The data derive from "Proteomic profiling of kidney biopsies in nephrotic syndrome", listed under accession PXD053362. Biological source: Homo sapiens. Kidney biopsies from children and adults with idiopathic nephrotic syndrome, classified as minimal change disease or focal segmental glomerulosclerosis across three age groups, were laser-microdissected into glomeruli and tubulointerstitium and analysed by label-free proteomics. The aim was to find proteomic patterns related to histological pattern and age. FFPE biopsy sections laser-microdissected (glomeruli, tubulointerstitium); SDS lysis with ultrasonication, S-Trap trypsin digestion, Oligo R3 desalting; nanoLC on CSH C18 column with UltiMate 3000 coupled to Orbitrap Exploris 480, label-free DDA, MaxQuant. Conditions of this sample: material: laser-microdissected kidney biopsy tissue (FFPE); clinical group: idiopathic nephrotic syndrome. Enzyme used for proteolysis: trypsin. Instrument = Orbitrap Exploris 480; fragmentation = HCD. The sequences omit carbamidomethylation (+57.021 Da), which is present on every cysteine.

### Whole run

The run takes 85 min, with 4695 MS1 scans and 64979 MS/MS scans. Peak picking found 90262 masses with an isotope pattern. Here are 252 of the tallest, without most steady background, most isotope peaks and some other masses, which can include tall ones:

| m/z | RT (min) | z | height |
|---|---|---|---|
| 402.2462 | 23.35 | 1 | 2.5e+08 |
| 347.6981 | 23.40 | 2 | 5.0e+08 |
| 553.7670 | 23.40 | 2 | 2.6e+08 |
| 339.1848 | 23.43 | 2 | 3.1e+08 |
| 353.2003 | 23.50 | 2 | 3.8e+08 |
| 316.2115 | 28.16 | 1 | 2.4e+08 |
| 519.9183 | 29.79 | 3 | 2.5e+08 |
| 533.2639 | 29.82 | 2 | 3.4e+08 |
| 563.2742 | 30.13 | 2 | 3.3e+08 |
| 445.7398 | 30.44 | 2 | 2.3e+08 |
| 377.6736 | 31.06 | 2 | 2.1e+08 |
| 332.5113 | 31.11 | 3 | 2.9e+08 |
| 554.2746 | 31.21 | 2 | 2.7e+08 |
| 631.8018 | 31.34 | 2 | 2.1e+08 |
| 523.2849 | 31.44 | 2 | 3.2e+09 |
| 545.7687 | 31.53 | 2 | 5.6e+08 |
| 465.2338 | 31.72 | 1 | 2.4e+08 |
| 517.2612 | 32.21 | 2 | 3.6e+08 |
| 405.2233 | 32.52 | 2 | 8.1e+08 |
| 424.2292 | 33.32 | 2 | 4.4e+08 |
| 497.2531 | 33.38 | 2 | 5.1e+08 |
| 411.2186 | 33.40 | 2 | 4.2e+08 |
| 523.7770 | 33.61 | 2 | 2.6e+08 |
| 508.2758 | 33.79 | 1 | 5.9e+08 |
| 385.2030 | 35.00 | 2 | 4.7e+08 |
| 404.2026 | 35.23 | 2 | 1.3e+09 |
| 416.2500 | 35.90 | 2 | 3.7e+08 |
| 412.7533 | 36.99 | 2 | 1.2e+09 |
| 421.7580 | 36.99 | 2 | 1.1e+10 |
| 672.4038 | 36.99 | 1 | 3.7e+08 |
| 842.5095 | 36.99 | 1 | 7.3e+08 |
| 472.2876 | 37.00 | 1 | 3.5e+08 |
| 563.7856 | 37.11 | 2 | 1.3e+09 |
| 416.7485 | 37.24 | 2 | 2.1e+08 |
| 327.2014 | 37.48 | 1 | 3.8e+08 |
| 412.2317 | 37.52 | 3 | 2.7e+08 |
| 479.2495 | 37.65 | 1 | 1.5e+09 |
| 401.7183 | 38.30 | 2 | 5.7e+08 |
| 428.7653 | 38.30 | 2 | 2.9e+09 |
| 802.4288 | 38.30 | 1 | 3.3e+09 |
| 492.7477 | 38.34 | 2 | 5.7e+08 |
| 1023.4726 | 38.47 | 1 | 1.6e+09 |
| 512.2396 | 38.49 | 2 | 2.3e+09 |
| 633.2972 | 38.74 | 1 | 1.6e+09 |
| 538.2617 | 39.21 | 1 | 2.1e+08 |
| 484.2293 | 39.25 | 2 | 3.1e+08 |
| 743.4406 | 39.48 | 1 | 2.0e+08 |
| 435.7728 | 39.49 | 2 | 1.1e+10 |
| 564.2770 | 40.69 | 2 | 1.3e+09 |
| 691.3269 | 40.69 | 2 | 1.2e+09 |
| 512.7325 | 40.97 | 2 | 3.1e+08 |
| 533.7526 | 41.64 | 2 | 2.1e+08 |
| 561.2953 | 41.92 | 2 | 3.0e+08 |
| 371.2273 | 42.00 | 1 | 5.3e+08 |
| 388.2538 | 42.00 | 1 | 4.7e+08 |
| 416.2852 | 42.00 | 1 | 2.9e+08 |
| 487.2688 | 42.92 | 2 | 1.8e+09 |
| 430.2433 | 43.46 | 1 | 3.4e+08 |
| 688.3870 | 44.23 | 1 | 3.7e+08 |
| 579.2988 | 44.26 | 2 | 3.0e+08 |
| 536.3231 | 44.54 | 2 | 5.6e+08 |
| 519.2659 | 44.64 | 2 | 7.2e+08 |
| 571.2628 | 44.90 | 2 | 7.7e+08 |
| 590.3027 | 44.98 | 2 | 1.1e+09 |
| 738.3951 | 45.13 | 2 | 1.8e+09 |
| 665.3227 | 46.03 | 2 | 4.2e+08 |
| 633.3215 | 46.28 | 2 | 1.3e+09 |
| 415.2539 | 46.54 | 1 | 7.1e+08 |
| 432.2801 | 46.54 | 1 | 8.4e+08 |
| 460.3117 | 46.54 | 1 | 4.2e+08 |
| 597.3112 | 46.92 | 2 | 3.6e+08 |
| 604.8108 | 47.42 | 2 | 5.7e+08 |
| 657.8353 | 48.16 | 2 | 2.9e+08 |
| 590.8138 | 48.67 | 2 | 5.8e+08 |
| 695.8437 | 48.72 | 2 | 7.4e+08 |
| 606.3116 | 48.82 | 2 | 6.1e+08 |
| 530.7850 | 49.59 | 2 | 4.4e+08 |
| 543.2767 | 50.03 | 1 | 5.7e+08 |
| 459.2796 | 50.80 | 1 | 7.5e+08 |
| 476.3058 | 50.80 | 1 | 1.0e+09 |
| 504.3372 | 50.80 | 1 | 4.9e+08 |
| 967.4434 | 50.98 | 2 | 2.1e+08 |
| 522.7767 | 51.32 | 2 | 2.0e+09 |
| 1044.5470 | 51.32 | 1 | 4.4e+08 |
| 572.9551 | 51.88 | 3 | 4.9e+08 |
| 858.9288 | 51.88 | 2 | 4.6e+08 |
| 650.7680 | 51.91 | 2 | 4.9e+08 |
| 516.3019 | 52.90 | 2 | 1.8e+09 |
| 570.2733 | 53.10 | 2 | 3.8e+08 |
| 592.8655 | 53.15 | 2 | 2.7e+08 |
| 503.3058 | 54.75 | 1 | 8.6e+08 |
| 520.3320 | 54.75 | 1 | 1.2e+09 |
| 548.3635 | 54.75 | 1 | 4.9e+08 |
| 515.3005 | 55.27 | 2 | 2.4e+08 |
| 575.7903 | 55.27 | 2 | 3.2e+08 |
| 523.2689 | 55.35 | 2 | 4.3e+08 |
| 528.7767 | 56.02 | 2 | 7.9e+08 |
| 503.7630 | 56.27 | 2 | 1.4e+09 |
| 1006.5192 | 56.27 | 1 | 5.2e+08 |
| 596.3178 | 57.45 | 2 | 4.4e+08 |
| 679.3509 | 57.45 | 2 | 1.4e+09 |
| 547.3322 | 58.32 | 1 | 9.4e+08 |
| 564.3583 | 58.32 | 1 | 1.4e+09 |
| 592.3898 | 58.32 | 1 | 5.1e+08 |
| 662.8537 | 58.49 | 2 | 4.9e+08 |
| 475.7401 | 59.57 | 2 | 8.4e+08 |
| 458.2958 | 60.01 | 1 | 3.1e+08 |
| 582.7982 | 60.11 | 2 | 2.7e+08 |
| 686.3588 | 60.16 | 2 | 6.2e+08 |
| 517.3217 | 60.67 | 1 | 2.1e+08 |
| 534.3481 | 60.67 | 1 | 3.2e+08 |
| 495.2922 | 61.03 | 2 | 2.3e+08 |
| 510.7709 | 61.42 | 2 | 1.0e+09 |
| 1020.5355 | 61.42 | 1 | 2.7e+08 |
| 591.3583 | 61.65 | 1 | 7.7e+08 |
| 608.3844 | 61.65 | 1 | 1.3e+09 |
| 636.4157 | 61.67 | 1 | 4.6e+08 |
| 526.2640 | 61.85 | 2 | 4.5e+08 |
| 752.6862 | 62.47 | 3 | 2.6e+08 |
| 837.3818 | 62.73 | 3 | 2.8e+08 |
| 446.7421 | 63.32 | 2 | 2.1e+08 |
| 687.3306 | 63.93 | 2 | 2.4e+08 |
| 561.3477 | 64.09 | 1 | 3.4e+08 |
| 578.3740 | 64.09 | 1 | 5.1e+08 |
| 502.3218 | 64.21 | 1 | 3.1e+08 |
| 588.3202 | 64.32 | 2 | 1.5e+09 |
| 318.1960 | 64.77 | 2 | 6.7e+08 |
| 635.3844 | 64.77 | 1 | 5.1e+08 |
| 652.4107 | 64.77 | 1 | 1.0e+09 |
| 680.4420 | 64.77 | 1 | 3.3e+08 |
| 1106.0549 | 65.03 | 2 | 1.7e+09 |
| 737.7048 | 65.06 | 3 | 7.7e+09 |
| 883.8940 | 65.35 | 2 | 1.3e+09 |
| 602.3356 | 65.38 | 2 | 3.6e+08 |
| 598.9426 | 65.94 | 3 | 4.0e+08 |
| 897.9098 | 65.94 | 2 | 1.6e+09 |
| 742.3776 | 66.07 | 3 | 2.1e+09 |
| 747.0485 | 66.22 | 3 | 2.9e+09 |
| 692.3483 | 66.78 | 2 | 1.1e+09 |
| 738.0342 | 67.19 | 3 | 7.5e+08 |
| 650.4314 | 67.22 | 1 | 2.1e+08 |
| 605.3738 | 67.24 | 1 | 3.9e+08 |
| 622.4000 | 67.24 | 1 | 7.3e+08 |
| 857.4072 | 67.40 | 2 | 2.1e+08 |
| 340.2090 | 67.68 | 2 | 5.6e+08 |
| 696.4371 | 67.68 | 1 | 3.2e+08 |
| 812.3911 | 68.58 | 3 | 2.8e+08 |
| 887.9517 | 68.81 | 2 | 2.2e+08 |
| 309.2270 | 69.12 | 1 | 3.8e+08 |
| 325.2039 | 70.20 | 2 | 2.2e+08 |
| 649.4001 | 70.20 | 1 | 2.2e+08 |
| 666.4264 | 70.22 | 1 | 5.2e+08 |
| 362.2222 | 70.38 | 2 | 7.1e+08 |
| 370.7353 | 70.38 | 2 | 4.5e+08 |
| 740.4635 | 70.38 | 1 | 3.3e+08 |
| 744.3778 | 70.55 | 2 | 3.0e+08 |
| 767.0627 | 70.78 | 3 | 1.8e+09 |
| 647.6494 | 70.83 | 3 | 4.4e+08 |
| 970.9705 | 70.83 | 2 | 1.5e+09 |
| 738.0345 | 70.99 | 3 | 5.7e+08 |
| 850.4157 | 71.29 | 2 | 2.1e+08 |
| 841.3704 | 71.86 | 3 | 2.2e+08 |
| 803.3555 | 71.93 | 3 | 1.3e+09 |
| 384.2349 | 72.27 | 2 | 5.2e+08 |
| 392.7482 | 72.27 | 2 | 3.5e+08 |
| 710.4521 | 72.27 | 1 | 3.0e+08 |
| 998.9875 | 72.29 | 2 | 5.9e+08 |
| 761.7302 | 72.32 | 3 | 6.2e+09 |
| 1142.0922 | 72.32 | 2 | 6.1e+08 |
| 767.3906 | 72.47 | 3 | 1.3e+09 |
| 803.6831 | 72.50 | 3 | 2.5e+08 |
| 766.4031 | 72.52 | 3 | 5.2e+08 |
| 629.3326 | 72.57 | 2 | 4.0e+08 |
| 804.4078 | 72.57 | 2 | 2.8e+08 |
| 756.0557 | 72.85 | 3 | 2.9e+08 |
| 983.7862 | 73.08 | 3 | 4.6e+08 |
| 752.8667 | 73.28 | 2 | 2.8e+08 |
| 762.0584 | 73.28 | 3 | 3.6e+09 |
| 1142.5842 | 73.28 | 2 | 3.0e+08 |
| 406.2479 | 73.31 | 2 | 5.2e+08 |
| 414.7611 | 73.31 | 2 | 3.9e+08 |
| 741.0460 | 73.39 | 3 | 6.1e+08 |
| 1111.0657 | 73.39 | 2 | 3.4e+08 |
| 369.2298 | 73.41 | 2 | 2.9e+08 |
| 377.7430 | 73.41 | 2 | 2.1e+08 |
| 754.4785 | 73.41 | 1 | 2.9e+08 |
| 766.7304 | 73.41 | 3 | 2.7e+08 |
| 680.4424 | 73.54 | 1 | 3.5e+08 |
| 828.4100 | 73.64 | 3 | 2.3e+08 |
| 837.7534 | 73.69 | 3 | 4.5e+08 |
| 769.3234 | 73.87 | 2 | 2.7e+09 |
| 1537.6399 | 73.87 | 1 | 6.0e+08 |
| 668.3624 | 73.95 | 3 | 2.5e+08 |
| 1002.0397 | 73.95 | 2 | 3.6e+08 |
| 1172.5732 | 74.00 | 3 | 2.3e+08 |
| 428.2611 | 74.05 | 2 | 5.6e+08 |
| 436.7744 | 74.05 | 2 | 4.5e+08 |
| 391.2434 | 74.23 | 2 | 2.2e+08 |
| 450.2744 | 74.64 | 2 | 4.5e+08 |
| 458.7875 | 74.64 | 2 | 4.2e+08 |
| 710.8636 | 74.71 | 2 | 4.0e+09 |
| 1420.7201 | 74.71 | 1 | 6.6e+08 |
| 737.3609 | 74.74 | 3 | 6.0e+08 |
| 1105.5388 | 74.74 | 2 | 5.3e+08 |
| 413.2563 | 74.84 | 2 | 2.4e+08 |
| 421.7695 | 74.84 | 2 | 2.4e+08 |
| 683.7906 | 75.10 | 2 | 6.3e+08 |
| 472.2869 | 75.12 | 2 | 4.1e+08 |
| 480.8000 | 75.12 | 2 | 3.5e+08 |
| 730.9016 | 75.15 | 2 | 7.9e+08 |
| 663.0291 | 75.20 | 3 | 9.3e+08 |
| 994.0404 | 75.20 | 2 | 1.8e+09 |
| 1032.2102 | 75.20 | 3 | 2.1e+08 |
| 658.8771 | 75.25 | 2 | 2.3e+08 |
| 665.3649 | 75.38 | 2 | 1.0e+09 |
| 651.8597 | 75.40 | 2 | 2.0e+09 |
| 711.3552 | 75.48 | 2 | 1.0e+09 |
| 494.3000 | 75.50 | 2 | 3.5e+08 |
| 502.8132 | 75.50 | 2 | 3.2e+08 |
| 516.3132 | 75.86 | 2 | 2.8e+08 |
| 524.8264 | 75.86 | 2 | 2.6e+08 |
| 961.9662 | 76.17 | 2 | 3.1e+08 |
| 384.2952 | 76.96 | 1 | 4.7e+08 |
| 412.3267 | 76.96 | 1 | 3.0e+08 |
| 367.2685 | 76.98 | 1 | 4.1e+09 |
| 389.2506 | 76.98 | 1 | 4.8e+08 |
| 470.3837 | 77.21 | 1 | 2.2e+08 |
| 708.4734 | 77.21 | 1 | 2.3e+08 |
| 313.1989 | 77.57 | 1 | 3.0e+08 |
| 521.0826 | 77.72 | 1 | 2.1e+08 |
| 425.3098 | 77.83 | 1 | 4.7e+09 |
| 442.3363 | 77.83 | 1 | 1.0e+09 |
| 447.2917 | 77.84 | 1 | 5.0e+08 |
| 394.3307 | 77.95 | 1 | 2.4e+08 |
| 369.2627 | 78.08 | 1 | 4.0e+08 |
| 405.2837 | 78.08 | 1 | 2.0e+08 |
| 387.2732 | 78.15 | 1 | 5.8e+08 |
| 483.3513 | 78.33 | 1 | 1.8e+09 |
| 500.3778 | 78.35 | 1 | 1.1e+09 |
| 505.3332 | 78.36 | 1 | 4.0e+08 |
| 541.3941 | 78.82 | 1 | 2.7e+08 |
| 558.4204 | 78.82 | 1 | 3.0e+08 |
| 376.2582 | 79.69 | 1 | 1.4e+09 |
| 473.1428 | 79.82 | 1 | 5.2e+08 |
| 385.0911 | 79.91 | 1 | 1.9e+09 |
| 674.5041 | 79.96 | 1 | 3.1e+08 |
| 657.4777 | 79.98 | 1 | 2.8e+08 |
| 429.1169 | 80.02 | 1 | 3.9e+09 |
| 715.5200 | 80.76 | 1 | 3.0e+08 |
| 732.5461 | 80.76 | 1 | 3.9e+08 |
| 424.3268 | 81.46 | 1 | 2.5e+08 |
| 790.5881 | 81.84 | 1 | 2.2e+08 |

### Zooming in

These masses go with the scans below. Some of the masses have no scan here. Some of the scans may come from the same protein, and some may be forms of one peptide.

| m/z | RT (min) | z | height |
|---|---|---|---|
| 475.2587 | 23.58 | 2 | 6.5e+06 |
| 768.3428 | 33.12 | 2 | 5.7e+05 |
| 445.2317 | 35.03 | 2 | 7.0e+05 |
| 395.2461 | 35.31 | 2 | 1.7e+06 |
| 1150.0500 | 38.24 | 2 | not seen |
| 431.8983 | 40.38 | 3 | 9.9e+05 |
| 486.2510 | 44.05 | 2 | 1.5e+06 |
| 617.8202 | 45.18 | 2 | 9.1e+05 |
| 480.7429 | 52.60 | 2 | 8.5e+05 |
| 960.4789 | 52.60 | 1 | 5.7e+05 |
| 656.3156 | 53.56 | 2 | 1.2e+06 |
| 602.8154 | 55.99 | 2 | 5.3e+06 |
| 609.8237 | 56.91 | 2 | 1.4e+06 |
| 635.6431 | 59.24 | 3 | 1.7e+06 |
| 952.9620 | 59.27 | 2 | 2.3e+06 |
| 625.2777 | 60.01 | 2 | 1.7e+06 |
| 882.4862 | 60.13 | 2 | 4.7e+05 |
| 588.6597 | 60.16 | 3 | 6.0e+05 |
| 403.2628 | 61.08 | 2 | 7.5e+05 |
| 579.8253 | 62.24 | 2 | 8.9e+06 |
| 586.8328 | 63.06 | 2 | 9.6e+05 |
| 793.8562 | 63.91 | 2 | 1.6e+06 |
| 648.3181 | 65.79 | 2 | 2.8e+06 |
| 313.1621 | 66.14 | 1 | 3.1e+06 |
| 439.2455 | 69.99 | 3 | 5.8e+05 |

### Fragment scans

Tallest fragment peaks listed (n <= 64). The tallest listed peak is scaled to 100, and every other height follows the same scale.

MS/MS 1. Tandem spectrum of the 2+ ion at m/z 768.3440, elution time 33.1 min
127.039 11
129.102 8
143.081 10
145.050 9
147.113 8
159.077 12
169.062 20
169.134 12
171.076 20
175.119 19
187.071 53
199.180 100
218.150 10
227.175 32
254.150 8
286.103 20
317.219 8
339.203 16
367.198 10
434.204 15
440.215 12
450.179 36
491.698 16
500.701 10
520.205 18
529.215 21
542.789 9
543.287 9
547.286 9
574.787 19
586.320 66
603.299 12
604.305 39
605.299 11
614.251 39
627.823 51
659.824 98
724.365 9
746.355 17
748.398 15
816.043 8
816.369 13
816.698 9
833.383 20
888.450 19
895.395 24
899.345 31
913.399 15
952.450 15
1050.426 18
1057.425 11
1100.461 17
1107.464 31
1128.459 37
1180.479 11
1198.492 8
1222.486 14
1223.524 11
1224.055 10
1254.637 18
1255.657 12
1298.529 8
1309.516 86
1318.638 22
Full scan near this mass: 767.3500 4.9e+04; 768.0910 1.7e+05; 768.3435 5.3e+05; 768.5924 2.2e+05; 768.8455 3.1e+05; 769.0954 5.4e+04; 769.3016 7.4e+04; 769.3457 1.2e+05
Hits:
#1 IISDGGCSCPGDVAK (0.99)
From: GMP reductase 2 (GMPR2, Q9P2T1)
Peaks accounted for:
199.18	a2
1309.52	y13
586.32	y6
227.18	b2
1107.46	y11
833.38	y8
1050.43	y10
746.36	y7
1222.49	y12
440.22	int. PGDVA
218.15	y2
147.11	y1
129.10	y1-H2O
317.22	y3

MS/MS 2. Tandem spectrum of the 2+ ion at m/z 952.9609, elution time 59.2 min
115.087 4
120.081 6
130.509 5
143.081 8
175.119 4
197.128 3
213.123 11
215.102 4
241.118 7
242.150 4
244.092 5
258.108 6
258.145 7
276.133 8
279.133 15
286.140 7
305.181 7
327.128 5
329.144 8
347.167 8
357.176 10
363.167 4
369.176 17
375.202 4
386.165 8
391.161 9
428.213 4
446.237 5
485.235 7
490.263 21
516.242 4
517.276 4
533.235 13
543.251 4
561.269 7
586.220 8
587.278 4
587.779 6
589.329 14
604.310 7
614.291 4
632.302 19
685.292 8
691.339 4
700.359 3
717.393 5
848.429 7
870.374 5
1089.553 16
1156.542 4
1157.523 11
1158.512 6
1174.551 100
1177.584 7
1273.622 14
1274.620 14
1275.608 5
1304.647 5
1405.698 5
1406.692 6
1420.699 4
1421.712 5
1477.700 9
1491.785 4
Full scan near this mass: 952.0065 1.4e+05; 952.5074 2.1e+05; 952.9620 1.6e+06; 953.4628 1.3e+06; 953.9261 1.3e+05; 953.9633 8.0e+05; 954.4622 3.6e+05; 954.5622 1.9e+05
Hits:
#1 AAVDAGFVPNDMQVGQTGK (0.99)
From: Electron transfer flavoprotein subunit alpha, mitochondrial (ETFA, P13804)
Peaks accounted for:
1174.55	y11
490.26	y5
632.30	b7
1274.62	y12 iso1
1273.62	y12
589.33	y6
1157.52	y11-NH3
357.18	b4
1477.70	y14
391.16	int. DAGF
685.29	int. PNDMQV
143.08	b2
276.13	int. AGF
485.24	b6
286.14	int. AVD
604.31	a7
305.18	y3
848.43	y8
120.08	F immonium
587.78	y11²⁺
244.09	int. DAG
717.39	y7
1421.71	y13 iso1
327.13	int. PND
1420.70	y13
1156.54	y11-H2O
614.29	b7-H2O
115.09	a2
375.20	int. AGFV
428.21	b5
242.15	b3
215.10	int. VD
197.13	int. VP
700.36	y7-NH3

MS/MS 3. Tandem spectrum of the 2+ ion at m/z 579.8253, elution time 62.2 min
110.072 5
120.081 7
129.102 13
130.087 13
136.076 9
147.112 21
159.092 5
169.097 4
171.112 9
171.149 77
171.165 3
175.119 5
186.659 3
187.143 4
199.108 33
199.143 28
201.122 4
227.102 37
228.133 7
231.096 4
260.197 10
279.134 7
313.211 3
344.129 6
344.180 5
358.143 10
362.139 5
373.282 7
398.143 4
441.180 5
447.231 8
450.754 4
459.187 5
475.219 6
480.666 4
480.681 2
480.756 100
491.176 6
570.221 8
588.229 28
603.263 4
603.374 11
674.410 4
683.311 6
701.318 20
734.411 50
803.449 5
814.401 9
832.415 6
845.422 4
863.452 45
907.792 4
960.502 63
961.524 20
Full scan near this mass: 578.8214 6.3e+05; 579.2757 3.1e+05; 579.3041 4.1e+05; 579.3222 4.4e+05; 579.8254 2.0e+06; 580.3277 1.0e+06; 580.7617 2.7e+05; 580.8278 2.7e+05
Hits:
#1 VVPEMTEILK (0.99)
From: Electron transfer flavoprotein subunit alpha, mitochondrial (ETFA, P13804)
Peaks accounted for:
480.76	y8²⁺
171.15	a2
960.50	y8
734.41	y6
863.45	y7
227.10	int. PE
199.11	int. PE-CO
588.23	int. PEMTE
199.14	b2
147.11	y1
701.32	int. PEMTEI
129.10	y1-H2O
130.09	y1-NH3
603.37	y5
260.20	y2
358.14	int. PEM
373.28	y3
344.13	int. EMT-H2O
475.22	int. MTEI
491.18	int. EMTE
344.18	int. TEI
362.14	int. EMT
459.19	int. PEMT
231.10	int. TE

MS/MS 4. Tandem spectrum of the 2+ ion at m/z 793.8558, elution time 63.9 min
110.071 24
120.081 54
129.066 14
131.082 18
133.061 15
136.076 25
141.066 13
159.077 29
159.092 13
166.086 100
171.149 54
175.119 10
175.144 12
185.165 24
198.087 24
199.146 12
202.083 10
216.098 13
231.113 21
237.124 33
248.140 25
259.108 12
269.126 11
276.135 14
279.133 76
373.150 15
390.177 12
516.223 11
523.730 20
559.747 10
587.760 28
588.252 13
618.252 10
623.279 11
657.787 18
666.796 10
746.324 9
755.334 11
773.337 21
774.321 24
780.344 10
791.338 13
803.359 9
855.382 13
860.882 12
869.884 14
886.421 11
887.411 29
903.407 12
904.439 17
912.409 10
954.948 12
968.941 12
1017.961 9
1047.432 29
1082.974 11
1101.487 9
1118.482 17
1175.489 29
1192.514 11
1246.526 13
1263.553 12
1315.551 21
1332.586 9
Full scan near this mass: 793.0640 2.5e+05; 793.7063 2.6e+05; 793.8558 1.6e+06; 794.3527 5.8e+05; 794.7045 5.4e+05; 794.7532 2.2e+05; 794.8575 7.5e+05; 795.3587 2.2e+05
Hits:
#1 QFNYTHICAGASAF (0.99)
From: Electron transfer flavoprotein subunit alpha, mitochondrial (ETFA, P13804)
Peaks accounted for:
166.09	y1
120.08	F immonium
237.12	y2
159.08	int. AS
887.41	b7-NH3
1175.49	b10-NH3
1047.43	b8-NH3
587.76	b10-H2O²⁺
136.08	Y immonium
248.14	a2
110.07	H immonium
198.09	int. GAS-H2O
774.32	b6-NH3
773.34	b6-H2O
523.73	b8-H2O²⁺
131.08	int. AS-CO
1118.48	b9-NH3
904.44	b7
373.15	b3-NH3
129.07	int. AG
276.14	b2
791.34	b6
588.25	b10-NH3²⁺
216.10	int. GAS
141.07	int. AS-H2O
1246.53	b11-NH3
1263.55	b11
259.11	b2-NH3
390.18	b3
1192.51	b10
886.42	b7-H2O
623.28	b11-H2O²⁺
516.22	int. NYTH
559.75	b9-NH3²⁺
666.80	b12-H2O²⁺
1332.59	b12-H2O

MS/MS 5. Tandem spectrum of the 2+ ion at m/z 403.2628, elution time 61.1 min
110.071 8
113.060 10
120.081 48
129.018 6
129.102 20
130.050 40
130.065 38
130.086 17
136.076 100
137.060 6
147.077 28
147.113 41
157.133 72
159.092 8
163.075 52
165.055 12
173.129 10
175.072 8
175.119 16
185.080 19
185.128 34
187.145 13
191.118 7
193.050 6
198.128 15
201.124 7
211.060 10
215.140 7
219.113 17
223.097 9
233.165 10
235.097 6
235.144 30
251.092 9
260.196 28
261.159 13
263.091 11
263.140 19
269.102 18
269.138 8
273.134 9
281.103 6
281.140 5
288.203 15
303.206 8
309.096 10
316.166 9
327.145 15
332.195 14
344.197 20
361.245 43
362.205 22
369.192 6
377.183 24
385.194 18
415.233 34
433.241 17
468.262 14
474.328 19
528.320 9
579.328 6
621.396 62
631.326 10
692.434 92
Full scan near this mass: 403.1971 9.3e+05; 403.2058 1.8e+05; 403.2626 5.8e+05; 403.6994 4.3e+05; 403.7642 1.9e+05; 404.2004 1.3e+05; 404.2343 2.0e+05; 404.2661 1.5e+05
Hits:
#1 IAFLTIK (0.99)
From: Lysosomal protective protein (CTSA, P10619)
Peaks accounted for:
692.43	y6
157.13	a2
621.40	y5
120.08	F immonium
361.25	y3
147.11	y1
185.13	b2
260.20	y2
362.21	int. FLT
344.20	int. FLT-H2O
129.10	y1-H2O
474.33	y4
433.24	int. AFLT
130.09	y1-NH3
332.20	b3
528.32	b5-H2O

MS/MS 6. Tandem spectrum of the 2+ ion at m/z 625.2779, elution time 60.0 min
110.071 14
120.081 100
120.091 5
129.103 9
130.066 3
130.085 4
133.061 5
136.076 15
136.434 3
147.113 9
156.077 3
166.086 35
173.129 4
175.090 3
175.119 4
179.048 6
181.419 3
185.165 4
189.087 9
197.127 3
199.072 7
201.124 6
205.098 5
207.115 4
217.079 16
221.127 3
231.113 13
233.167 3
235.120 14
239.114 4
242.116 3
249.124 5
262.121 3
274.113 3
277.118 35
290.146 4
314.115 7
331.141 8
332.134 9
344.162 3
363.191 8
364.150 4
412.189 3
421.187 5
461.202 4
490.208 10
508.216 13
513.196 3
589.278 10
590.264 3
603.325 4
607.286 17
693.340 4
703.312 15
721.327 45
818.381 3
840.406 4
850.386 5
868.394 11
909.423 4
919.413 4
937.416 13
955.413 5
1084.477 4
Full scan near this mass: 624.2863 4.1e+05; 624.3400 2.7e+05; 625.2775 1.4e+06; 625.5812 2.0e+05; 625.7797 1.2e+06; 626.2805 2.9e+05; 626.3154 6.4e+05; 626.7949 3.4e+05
Hits:
#1 HPDASVNFSEF (0.99)
From: High mobility group protein B1 (HMGB1, P09429)
Peaks accounted for:
120.08	F immonium
721.33	b7
166.09	y1
277.12	y2-H2O
607.29	b6
703.31	b7-H2O
110.07	H immonium
235.12	b2
937.42	b9-H2O
508.22	b5
868.39	b8
589.28	b6-H2O
490.21	b5-H2O
332.13	b3-H2O
421.19	b4
850.39	b8-H2O
840.41	a8
1084.48	b10
364.15	y3-H2O
262.12	int. NF

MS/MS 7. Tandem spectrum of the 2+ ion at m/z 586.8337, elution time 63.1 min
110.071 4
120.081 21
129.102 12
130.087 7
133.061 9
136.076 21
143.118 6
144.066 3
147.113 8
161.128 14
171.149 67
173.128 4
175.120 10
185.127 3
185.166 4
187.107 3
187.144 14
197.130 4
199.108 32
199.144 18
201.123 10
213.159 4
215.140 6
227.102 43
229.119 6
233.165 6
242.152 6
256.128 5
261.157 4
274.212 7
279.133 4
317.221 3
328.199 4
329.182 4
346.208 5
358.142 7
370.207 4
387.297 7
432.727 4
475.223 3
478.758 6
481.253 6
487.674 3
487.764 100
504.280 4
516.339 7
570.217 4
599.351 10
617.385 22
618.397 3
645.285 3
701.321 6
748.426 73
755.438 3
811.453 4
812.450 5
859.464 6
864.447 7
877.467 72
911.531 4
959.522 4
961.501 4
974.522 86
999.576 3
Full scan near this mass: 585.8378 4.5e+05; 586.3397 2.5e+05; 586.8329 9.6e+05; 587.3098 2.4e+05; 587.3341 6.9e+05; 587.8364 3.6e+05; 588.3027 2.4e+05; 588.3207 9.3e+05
Hits: unassigned

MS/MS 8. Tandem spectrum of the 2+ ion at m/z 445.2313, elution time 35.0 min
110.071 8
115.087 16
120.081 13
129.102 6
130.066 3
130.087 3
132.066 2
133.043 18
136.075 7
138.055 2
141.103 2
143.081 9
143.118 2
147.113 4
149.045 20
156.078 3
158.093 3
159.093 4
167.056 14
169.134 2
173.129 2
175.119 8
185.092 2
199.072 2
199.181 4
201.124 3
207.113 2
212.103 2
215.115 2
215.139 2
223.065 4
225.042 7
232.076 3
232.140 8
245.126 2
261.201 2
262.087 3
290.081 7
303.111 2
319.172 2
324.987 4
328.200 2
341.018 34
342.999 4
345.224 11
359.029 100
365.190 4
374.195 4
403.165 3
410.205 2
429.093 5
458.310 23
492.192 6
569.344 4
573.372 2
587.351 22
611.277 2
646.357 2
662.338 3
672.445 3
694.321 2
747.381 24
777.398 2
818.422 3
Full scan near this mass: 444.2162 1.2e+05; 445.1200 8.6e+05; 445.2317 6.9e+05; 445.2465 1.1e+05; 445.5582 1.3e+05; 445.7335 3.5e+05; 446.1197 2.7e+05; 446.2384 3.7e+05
Hits:
#1 AACELLGR (0.99)
From: Adenine phosphoribosyltransferase (APRT, P07741)
Peaks accounted for:
747.38	y6
458.31	y4
587.35	y5
133.04	C(cam) immonium
115.09	a2
345.22	y3
143.08	b2
232.14	y2
175.12	y1
365.19	y6-H2O²⁺
374.20	y6²⁺
569.34	y5-H2O
403.17	int. CEL
818.42	y7
158.09	y1-NH3
303.11	b3
215.12	y2-NH3
328.20	y3-NH3

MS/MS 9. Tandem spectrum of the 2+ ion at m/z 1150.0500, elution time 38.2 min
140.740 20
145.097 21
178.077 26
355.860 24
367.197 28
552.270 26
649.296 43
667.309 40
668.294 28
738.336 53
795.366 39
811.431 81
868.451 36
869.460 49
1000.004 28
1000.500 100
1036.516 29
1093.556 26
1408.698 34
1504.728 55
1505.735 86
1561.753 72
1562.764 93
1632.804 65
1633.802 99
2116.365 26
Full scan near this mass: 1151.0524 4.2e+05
Hits:
#1 GEGGPP[Oxidation]GVAGPP[Oxidation]GGSGPAGP[Oxidation]P[Oxidation]GPQGVK (0.15)
#2 GEGGPP[Oxidation]GVAGPP[Oxidation]GGSGPAGPP[Oxidation]GP[Oxidation]QGVK (0.15)
The doubt is over which residue is modified.
From: Collagen alpha-1(III) chain (COL3A1, P02461), if the peptide is right
Peaks accounted for under the best match:
1633.80	y19 iso1
1562.76	y18 iso1
1505.74	y17 iso1
811.43	y8
1561.75	y18
1632.80	y19
1504.73	y17
738.34	b9
649.30	b8-H2O
667.31	b8
795.37	b10
868.45	y9
367.20	int. PP[Oxidation]GV
1000.00	y23²⁺
1093.56	y12

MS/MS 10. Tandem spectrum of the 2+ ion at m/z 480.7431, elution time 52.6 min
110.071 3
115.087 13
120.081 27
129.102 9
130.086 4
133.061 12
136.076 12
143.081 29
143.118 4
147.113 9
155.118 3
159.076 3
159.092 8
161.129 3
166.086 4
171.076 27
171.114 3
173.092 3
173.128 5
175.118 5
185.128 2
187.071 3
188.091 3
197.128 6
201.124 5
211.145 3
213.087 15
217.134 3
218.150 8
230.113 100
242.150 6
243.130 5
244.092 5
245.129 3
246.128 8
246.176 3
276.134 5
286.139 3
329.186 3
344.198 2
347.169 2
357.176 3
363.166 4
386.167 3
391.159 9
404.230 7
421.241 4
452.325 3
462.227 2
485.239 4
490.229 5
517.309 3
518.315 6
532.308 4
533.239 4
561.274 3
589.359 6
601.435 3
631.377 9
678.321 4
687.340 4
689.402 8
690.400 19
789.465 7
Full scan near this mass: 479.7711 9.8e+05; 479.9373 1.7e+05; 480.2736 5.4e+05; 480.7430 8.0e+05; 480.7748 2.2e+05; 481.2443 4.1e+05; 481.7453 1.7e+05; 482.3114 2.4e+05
Relative to scan 2, this peptide measures about 944.44 Da lighter. The peaks in common include scan 2's b2, b3, b4 and b6. Moved by the same mass: scan 2's y11 to 230.11 (y2 here), y12 to 329.19 (y3 here).
Hits:
#1 AAVDAGFVPN (0.99)
From: Electron transfer flavoprotein subunit alpha, mitochondrial (ETFA, P13804)
Peaks accounted for:
230.11	y2
143.08	b2
120.08	F immonium
213.09	y2-NH3
115.09	a2
133.06	y1
391.16	int. DAGF
197.13	int. VP
242.15	b3
276.13	int. AGF
244.09	int. DAG
143.12	int. AV-CO
485.24	b6
171.11	int. AV
159.08	int. DA-CO
357.18	b4
286.14	int. AVD
329.19	y3
187.07	int. DA
344.20	int. FVP

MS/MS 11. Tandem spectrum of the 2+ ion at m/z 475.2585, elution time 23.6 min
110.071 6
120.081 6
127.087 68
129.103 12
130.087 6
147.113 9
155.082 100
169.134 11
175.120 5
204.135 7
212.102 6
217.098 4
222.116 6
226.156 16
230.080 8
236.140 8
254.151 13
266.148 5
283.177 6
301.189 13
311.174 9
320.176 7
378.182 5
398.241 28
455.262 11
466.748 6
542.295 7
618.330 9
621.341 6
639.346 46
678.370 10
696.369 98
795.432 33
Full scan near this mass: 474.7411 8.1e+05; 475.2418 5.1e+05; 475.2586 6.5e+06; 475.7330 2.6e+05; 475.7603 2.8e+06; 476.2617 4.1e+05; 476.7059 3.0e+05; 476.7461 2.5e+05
Hits:
#1 GPVGPSGPPGK (0.99)
From: Collagen alpha-1(III) chain (COL3A1, P02461)
Peaks accounted for:
155.08	b2
696.37	y8
127.09	a2
639.35	y7
795.43	y9
398.24	y4
226.16	a3
254.15	b3
301.19	y3
129.10	y1-H2O
455.26	y5
311.17	b4
147.11	y1
236.14	b3-H2O
542.30	y6
204.14	y2
320.18	y7²⁺
621.34	y7-H2O
130.09	y1-NH3
466.75	precursor-NH3²⁺
283.18	y3-H2O

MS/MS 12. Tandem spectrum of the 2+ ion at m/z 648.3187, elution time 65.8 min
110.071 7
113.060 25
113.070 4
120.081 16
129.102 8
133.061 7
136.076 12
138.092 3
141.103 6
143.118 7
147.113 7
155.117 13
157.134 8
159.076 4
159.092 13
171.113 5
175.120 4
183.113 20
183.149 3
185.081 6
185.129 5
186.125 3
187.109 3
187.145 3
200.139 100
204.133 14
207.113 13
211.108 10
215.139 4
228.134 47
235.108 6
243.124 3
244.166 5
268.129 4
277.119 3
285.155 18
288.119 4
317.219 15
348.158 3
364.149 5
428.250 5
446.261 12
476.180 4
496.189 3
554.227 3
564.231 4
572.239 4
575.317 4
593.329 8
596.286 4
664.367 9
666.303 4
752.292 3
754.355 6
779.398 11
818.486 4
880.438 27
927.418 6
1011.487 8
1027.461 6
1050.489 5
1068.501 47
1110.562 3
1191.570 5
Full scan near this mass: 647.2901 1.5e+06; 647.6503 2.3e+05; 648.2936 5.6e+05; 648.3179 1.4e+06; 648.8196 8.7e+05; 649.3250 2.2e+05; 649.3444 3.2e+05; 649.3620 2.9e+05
Hits:
#1 NLGMTDAFELGK (0.99)
From: Serpin B6 (SERPINB6, P35237)
Peaks accounted for:
200.14	a2
1068.50	y10
228.13	b2
880.44	y8
285.16	b3
120.08	F immonium
317.22	y3
204.13	y2
446.26	y4
779.40	y7
211.11	b2-NH3
664.37	y6
1011.49	y9
129.10	y1-H2O
593.33	y5
147.11	y1
143.12	int. LG-CO
428.25	y4-H2O
1050.49	y10-H2O
171.11	int. LG
268.13	b3-NH3
288.12	int. TDA
575.32	y5-H2O
186.13	y2-H2O
187.11	y2-NH3
348.16	int. AFE
277.12	int. FE

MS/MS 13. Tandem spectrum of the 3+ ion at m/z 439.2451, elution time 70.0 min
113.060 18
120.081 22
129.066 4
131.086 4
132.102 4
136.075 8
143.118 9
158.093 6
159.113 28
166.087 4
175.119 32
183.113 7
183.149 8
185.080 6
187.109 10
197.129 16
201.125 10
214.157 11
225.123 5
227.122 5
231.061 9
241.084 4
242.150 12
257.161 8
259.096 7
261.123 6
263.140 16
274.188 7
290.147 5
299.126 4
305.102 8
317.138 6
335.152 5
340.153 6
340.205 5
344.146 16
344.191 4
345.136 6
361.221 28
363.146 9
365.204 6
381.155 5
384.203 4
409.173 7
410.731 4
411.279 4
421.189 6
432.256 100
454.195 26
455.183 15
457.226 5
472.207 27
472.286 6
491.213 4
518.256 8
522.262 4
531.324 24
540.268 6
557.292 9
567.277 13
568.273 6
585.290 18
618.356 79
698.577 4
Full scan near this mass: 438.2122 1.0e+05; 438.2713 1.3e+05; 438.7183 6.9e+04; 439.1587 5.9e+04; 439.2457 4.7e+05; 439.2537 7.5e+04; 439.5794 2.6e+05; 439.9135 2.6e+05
Hits:
#1 QIDDILSVASVR (0.99)
From: Aldo-keto reductase family 1 member A1 (AKR1A1, P14550)
Peaks accounted for:
432.26	y4
618.36	y6
175.12	y1
361.22	y3
159.11	int. SV-CO
472.21	b4
454.20	b4-H2O
531.32	y5
585.29	b5
344.15	int. IDD
455.18	b4-NH3
567.28	b5-H2O
242.15	b2
214.16	a2
201.13	int. LS
187.11	int. SV
231.06	int. DD
557.29	a5
257.16	y2-NH3
274.19	y2
183.11	int. LS-H2O
340.15	b3-NH3
158.09	y1-NH3
225.12	b2-NH3
457.23	int. IDDI
344.19	y3-NH3

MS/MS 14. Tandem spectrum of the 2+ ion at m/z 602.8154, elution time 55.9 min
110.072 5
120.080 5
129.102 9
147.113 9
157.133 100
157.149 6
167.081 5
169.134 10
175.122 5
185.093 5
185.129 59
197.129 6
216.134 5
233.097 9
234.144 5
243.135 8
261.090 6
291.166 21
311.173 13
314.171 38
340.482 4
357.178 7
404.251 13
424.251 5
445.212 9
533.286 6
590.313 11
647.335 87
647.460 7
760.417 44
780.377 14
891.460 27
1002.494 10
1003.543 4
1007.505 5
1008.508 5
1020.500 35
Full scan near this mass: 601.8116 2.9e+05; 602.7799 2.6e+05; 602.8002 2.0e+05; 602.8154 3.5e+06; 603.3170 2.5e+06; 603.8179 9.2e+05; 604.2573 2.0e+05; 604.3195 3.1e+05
Hits:
#1 AIEMLGGELGSK (0.99)
From: Fumarate hydratase, mitochondrial (FH, P07954)
Peaks accounted for:
157.13	a2
647.34	y7
185.13	b2
760.42	y8
314.17	b3
1020.50	y10
891.46	y9
291.17	y3
404.25	y4
590.31	y6
1002.49	y10-H2O
233.10	int. EM-CO
445.21	b4
147.11	y1
129.10	y1-H2O
243.14	int. IE
357.18	int. LGGE
261.09	int. EM
216.13	y2-H2O
234.14	y2

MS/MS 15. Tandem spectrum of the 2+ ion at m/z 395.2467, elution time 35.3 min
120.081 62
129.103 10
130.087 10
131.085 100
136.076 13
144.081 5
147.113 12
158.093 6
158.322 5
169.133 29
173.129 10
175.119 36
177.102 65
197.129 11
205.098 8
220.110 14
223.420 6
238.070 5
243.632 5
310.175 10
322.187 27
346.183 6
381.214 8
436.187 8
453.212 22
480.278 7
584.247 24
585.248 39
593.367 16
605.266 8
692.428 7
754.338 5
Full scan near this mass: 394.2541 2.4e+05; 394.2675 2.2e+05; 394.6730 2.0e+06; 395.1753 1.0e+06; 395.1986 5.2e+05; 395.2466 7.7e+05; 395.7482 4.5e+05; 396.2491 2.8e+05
Hits:
#1 PVIVAYK (0.99)
From: Dolichyl-diphosphooligosaccharide--protein glycosyltransferase subunit 1 (RPN1, P04843)
Peaks accounted for:
169.13	a2
593.37	y5
136.08	Y immonium
147.11	y1
197.13	b2
130.09	y1-NH3
129.10	y1-H2O
310.18	y2
381.21	y3
480.28	y4
692.43	y6

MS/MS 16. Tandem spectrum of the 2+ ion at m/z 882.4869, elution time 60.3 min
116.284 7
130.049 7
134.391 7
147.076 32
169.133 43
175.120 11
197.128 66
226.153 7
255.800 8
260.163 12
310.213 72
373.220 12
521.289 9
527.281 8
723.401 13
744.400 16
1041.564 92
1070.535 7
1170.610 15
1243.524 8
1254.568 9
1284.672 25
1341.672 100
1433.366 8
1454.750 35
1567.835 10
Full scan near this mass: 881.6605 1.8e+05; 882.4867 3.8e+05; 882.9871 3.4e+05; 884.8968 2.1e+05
Hits:
#1 PVLIGNEPSLGVSQPTR (0.99)
From: Branched-chain-amino-acid aminotransferase, mitochondrial (BCAT2, O15382)
Peaks accounted for:
1341.67	y13
1041.56	y10
310.21	b3
197.13	b2
169.13	a2
1454.75	y14
1284.67	y12
744.40	y7
1170.61	y11
723.40	b7
373.22	y3
175.12	y1
1567.84	y15
521.29	y10²⁺

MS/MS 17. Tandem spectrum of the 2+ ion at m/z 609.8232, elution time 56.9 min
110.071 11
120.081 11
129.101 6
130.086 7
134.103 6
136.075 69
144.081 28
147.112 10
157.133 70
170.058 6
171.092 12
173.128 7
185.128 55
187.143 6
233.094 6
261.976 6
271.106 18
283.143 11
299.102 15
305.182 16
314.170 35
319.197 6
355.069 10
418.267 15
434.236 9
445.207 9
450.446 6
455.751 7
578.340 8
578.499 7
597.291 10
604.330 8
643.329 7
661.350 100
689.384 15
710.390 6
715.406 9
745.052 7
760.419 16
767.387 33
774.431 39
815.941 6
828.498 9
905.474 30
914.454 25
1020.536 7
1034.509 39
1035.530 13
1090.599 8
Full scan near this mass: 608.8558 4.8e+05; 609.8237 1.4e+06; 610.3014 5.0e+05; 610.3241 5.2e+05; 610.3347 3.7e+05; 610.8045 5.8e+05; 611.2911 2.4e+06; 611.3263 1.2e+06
Hits: unknown

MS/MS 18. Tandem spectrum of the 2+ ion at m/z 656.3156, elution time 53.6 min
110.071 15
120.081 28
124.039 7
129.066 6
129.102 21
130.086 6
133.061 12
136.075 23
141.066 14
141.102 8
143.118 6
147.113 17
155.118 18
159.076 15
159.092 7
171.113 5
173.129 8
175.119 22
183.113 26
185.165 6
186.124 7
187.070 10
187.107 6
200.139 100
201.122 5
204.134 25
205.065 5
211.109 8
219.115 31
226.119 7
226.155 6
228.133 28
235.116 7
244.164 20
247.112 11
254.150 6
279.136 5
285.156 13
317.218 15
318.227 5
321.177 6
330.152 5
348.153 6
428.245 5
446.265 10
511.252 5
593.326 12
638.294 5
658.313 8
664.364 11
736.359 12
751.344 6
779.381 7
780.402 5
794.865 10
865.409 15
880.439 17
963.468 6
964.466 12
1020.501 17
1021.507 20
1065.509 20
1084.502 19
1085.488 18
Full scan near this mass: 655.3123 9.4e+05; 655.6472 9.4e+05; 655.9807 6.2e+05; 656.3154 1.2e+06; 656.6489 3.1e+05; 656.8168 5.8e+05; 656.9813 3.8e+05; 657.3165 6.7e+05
Against scan 12, the neutral mass is about 15.99 Da heavier. Shared peaks include scan 12's y1, y2, y3, y4, y5, y6, y7 and y8. Shifted by that mass: that scan's y10 to 1084.50.
Hits:
#1 NLGM[Oxidation]TDAFELGK (0.99)
From: Serpin B6 (SERPINB6, P35237)
Peaks accounted for:
200.14	a2
228.13	b2
120.08	F immonium
204.13	y2
129.10	y1-H2O
1021.51	y10-CH4SO iso1
1084.50	y10
880.44	y8
1020.50	y10-CH4SO
147.11	y1
317.22	y3
285.16	b3
593.33	y5
664.36	y6
446.27	y4
211.11	b2-NH3
186.12	y2-H2O
779.38	y7
130.09	y1-NH3
187.11	y2-NH3
348.15	int. AFE
428.25	y4-H2O

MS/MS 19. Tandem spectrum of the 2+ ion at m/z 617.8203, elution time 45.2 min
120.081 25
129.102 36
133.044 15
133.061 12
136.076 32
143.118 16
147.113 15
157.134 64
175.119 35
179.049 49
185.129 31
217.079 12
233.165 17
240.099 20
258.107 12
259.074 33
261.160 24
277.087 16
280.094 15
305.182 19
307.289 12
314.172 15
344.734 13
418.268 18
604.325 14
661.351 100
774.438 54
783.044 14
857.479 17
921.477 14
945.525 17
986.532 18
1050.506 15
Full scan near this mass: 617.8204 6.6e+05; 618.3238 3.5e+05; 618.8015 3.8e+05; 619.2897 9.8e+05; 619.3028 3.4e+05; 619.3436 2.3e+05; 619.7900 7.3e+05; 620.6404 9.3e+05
Hits: unknown

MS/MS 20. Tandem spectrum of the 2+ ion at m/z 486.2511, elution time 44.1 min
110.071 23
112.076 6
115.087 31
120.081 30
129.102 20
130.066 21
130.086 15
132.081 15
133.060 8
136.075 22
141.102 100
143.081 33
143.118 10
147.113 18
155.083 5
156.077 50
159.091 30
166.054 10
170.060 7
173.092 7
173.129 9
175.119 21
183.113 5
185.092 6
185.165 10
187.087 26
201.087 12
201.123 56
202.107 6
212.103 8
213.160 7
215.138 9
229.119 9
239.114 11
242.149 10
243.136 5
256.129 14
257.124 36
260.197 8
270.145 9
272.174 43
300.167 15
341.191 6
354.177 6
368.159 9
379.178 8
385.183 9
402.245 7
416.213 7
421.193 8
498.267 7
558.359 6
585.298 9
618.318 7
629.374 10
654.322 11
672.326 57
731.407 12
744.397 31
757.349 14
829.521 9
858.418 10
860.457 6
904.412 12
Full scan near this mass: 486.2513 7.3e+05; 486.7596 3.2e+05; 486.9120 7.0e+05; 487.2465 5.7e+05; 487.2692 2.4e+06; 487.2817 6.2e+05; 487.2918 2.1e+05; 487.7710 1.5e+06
Hits:
#1 LWSSLQTH (0.99)
From: Lysosomal protective protein (CTSA, P10619)
Peaks accounted for:
672.33	y6
156.08	y1
272.17	a2
257.12	y2
159.09	W immonium
110.07	H immonium
300.17	b2
654.32	y6-H2O
239.11	y2-H2O
858.42	y7
585.30	y5
368.16	y3-NH3
385.18	y3
421.19	y7-NH3²⁺
416.21	int. SSLQ
498.27	y4

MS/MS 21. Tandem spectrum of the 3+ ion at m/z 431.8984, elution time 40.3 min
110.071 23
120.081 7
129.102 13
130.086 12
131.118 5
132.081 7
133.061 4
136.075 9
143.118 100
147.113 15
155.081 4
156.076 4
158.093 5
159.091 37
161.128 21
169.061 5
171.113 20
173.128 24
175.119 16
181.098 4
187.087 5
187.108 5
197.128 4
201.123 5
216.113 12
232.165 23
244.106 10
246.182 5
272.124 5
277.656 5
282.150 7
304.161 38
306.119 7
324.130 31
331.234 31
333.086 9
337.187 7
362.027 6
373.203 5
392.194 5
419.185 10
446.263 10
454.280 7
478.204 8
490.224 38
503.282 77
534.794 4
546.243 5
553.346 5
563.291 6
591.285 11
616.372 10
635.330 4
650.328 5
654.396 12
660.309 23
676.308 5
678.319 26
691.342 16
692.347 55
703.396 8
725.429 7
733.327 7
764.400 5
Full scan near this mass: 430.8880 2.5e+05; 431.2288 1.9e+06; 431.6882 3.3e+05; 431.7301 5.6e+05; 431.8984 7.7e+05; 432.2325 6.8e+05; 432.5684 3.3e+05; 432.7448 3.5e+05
Hits: no peptide assigned

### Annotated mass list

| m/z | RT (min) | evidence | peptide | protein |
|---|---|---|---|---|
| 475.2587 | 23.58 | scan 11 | GPVGPSGPPGK | COL3A1 |
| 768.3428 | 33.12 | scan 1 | IISDGGCSCPGDVAK | GMPR2 |
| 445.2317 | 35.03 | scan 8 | AACELLGR | APRT |
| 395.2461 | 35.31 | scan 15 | PVIVAYK | RPN1 |
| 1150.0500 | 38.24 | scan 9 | GEGGPP[Oxidation]GVAGPP[Oxidation]GGSGPAGP[Oxidation]P[Oxidation]GPQGVK (only a guess) | COL3A1, if the peptide is right |
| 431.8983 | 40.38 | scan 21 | unlabelled | - |
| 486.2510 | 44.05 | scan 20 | LWSSLQTH | CTSA |
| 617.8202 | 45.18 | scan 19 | unlabelled | - |
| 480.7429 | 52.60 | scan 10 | AAVDAGFVPN | ETFA |
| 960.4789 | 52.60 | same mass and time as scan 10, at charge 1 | AAVDAGFVPN | ETFA |
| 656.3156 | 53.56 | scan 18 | NLGM[Oxidation]TDAFELGK | SERPINB6 |
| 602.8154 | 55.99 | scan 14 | AIEMLGGELGSK | FH |
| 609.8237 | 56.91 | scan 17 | unlabelled | - |
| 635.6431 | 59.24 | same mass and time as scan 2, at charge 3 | AAVDAGFVPNDMQVGQTGK | ETFA |
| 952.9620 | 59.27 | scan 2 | AAVDAGFVPNDMQVGQTGK | ETFA |
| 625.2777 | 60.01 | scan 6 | HPDASVNFSEF | HMGB1 |
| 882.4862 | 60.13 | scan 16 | PVLIGNEPSLGVSQPTR | BCAT2 |
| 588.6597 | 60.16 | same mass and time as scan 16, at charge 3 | PVLIGNEPSLGVSQPTR | BCAT2 |
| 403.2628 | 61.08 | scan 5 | IAFLTIK | CTSA |
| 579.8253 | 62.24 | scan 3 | VVPEMTEILK | ETFA |
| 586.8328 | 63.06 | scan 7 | unlabelled | - |
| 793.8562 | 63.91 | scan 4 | QFNYTHICAGASAF | ETFA |
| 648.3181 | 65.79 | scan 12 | NLGMTDAFELGK | SERPINB6 |
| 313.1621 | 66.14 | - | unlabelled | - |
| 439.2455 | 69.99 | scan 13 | QIDDILSVASVR | AKR1A1 |

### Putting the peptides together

- Scans 2, 3, 4 and 10: 4 peptides of Electron transfer flavoprotein subunit alpha, mitochondrial (ETFA, P13804). These scans cover residues 102-115, 250-268 and 322-331 of its 333 residues.
- Scans 5 and 20: 2 peptides of Lysosomal protective protein (CTSA, P10619). These scans cover residues 232-239 and 447-453 of its 480 residues.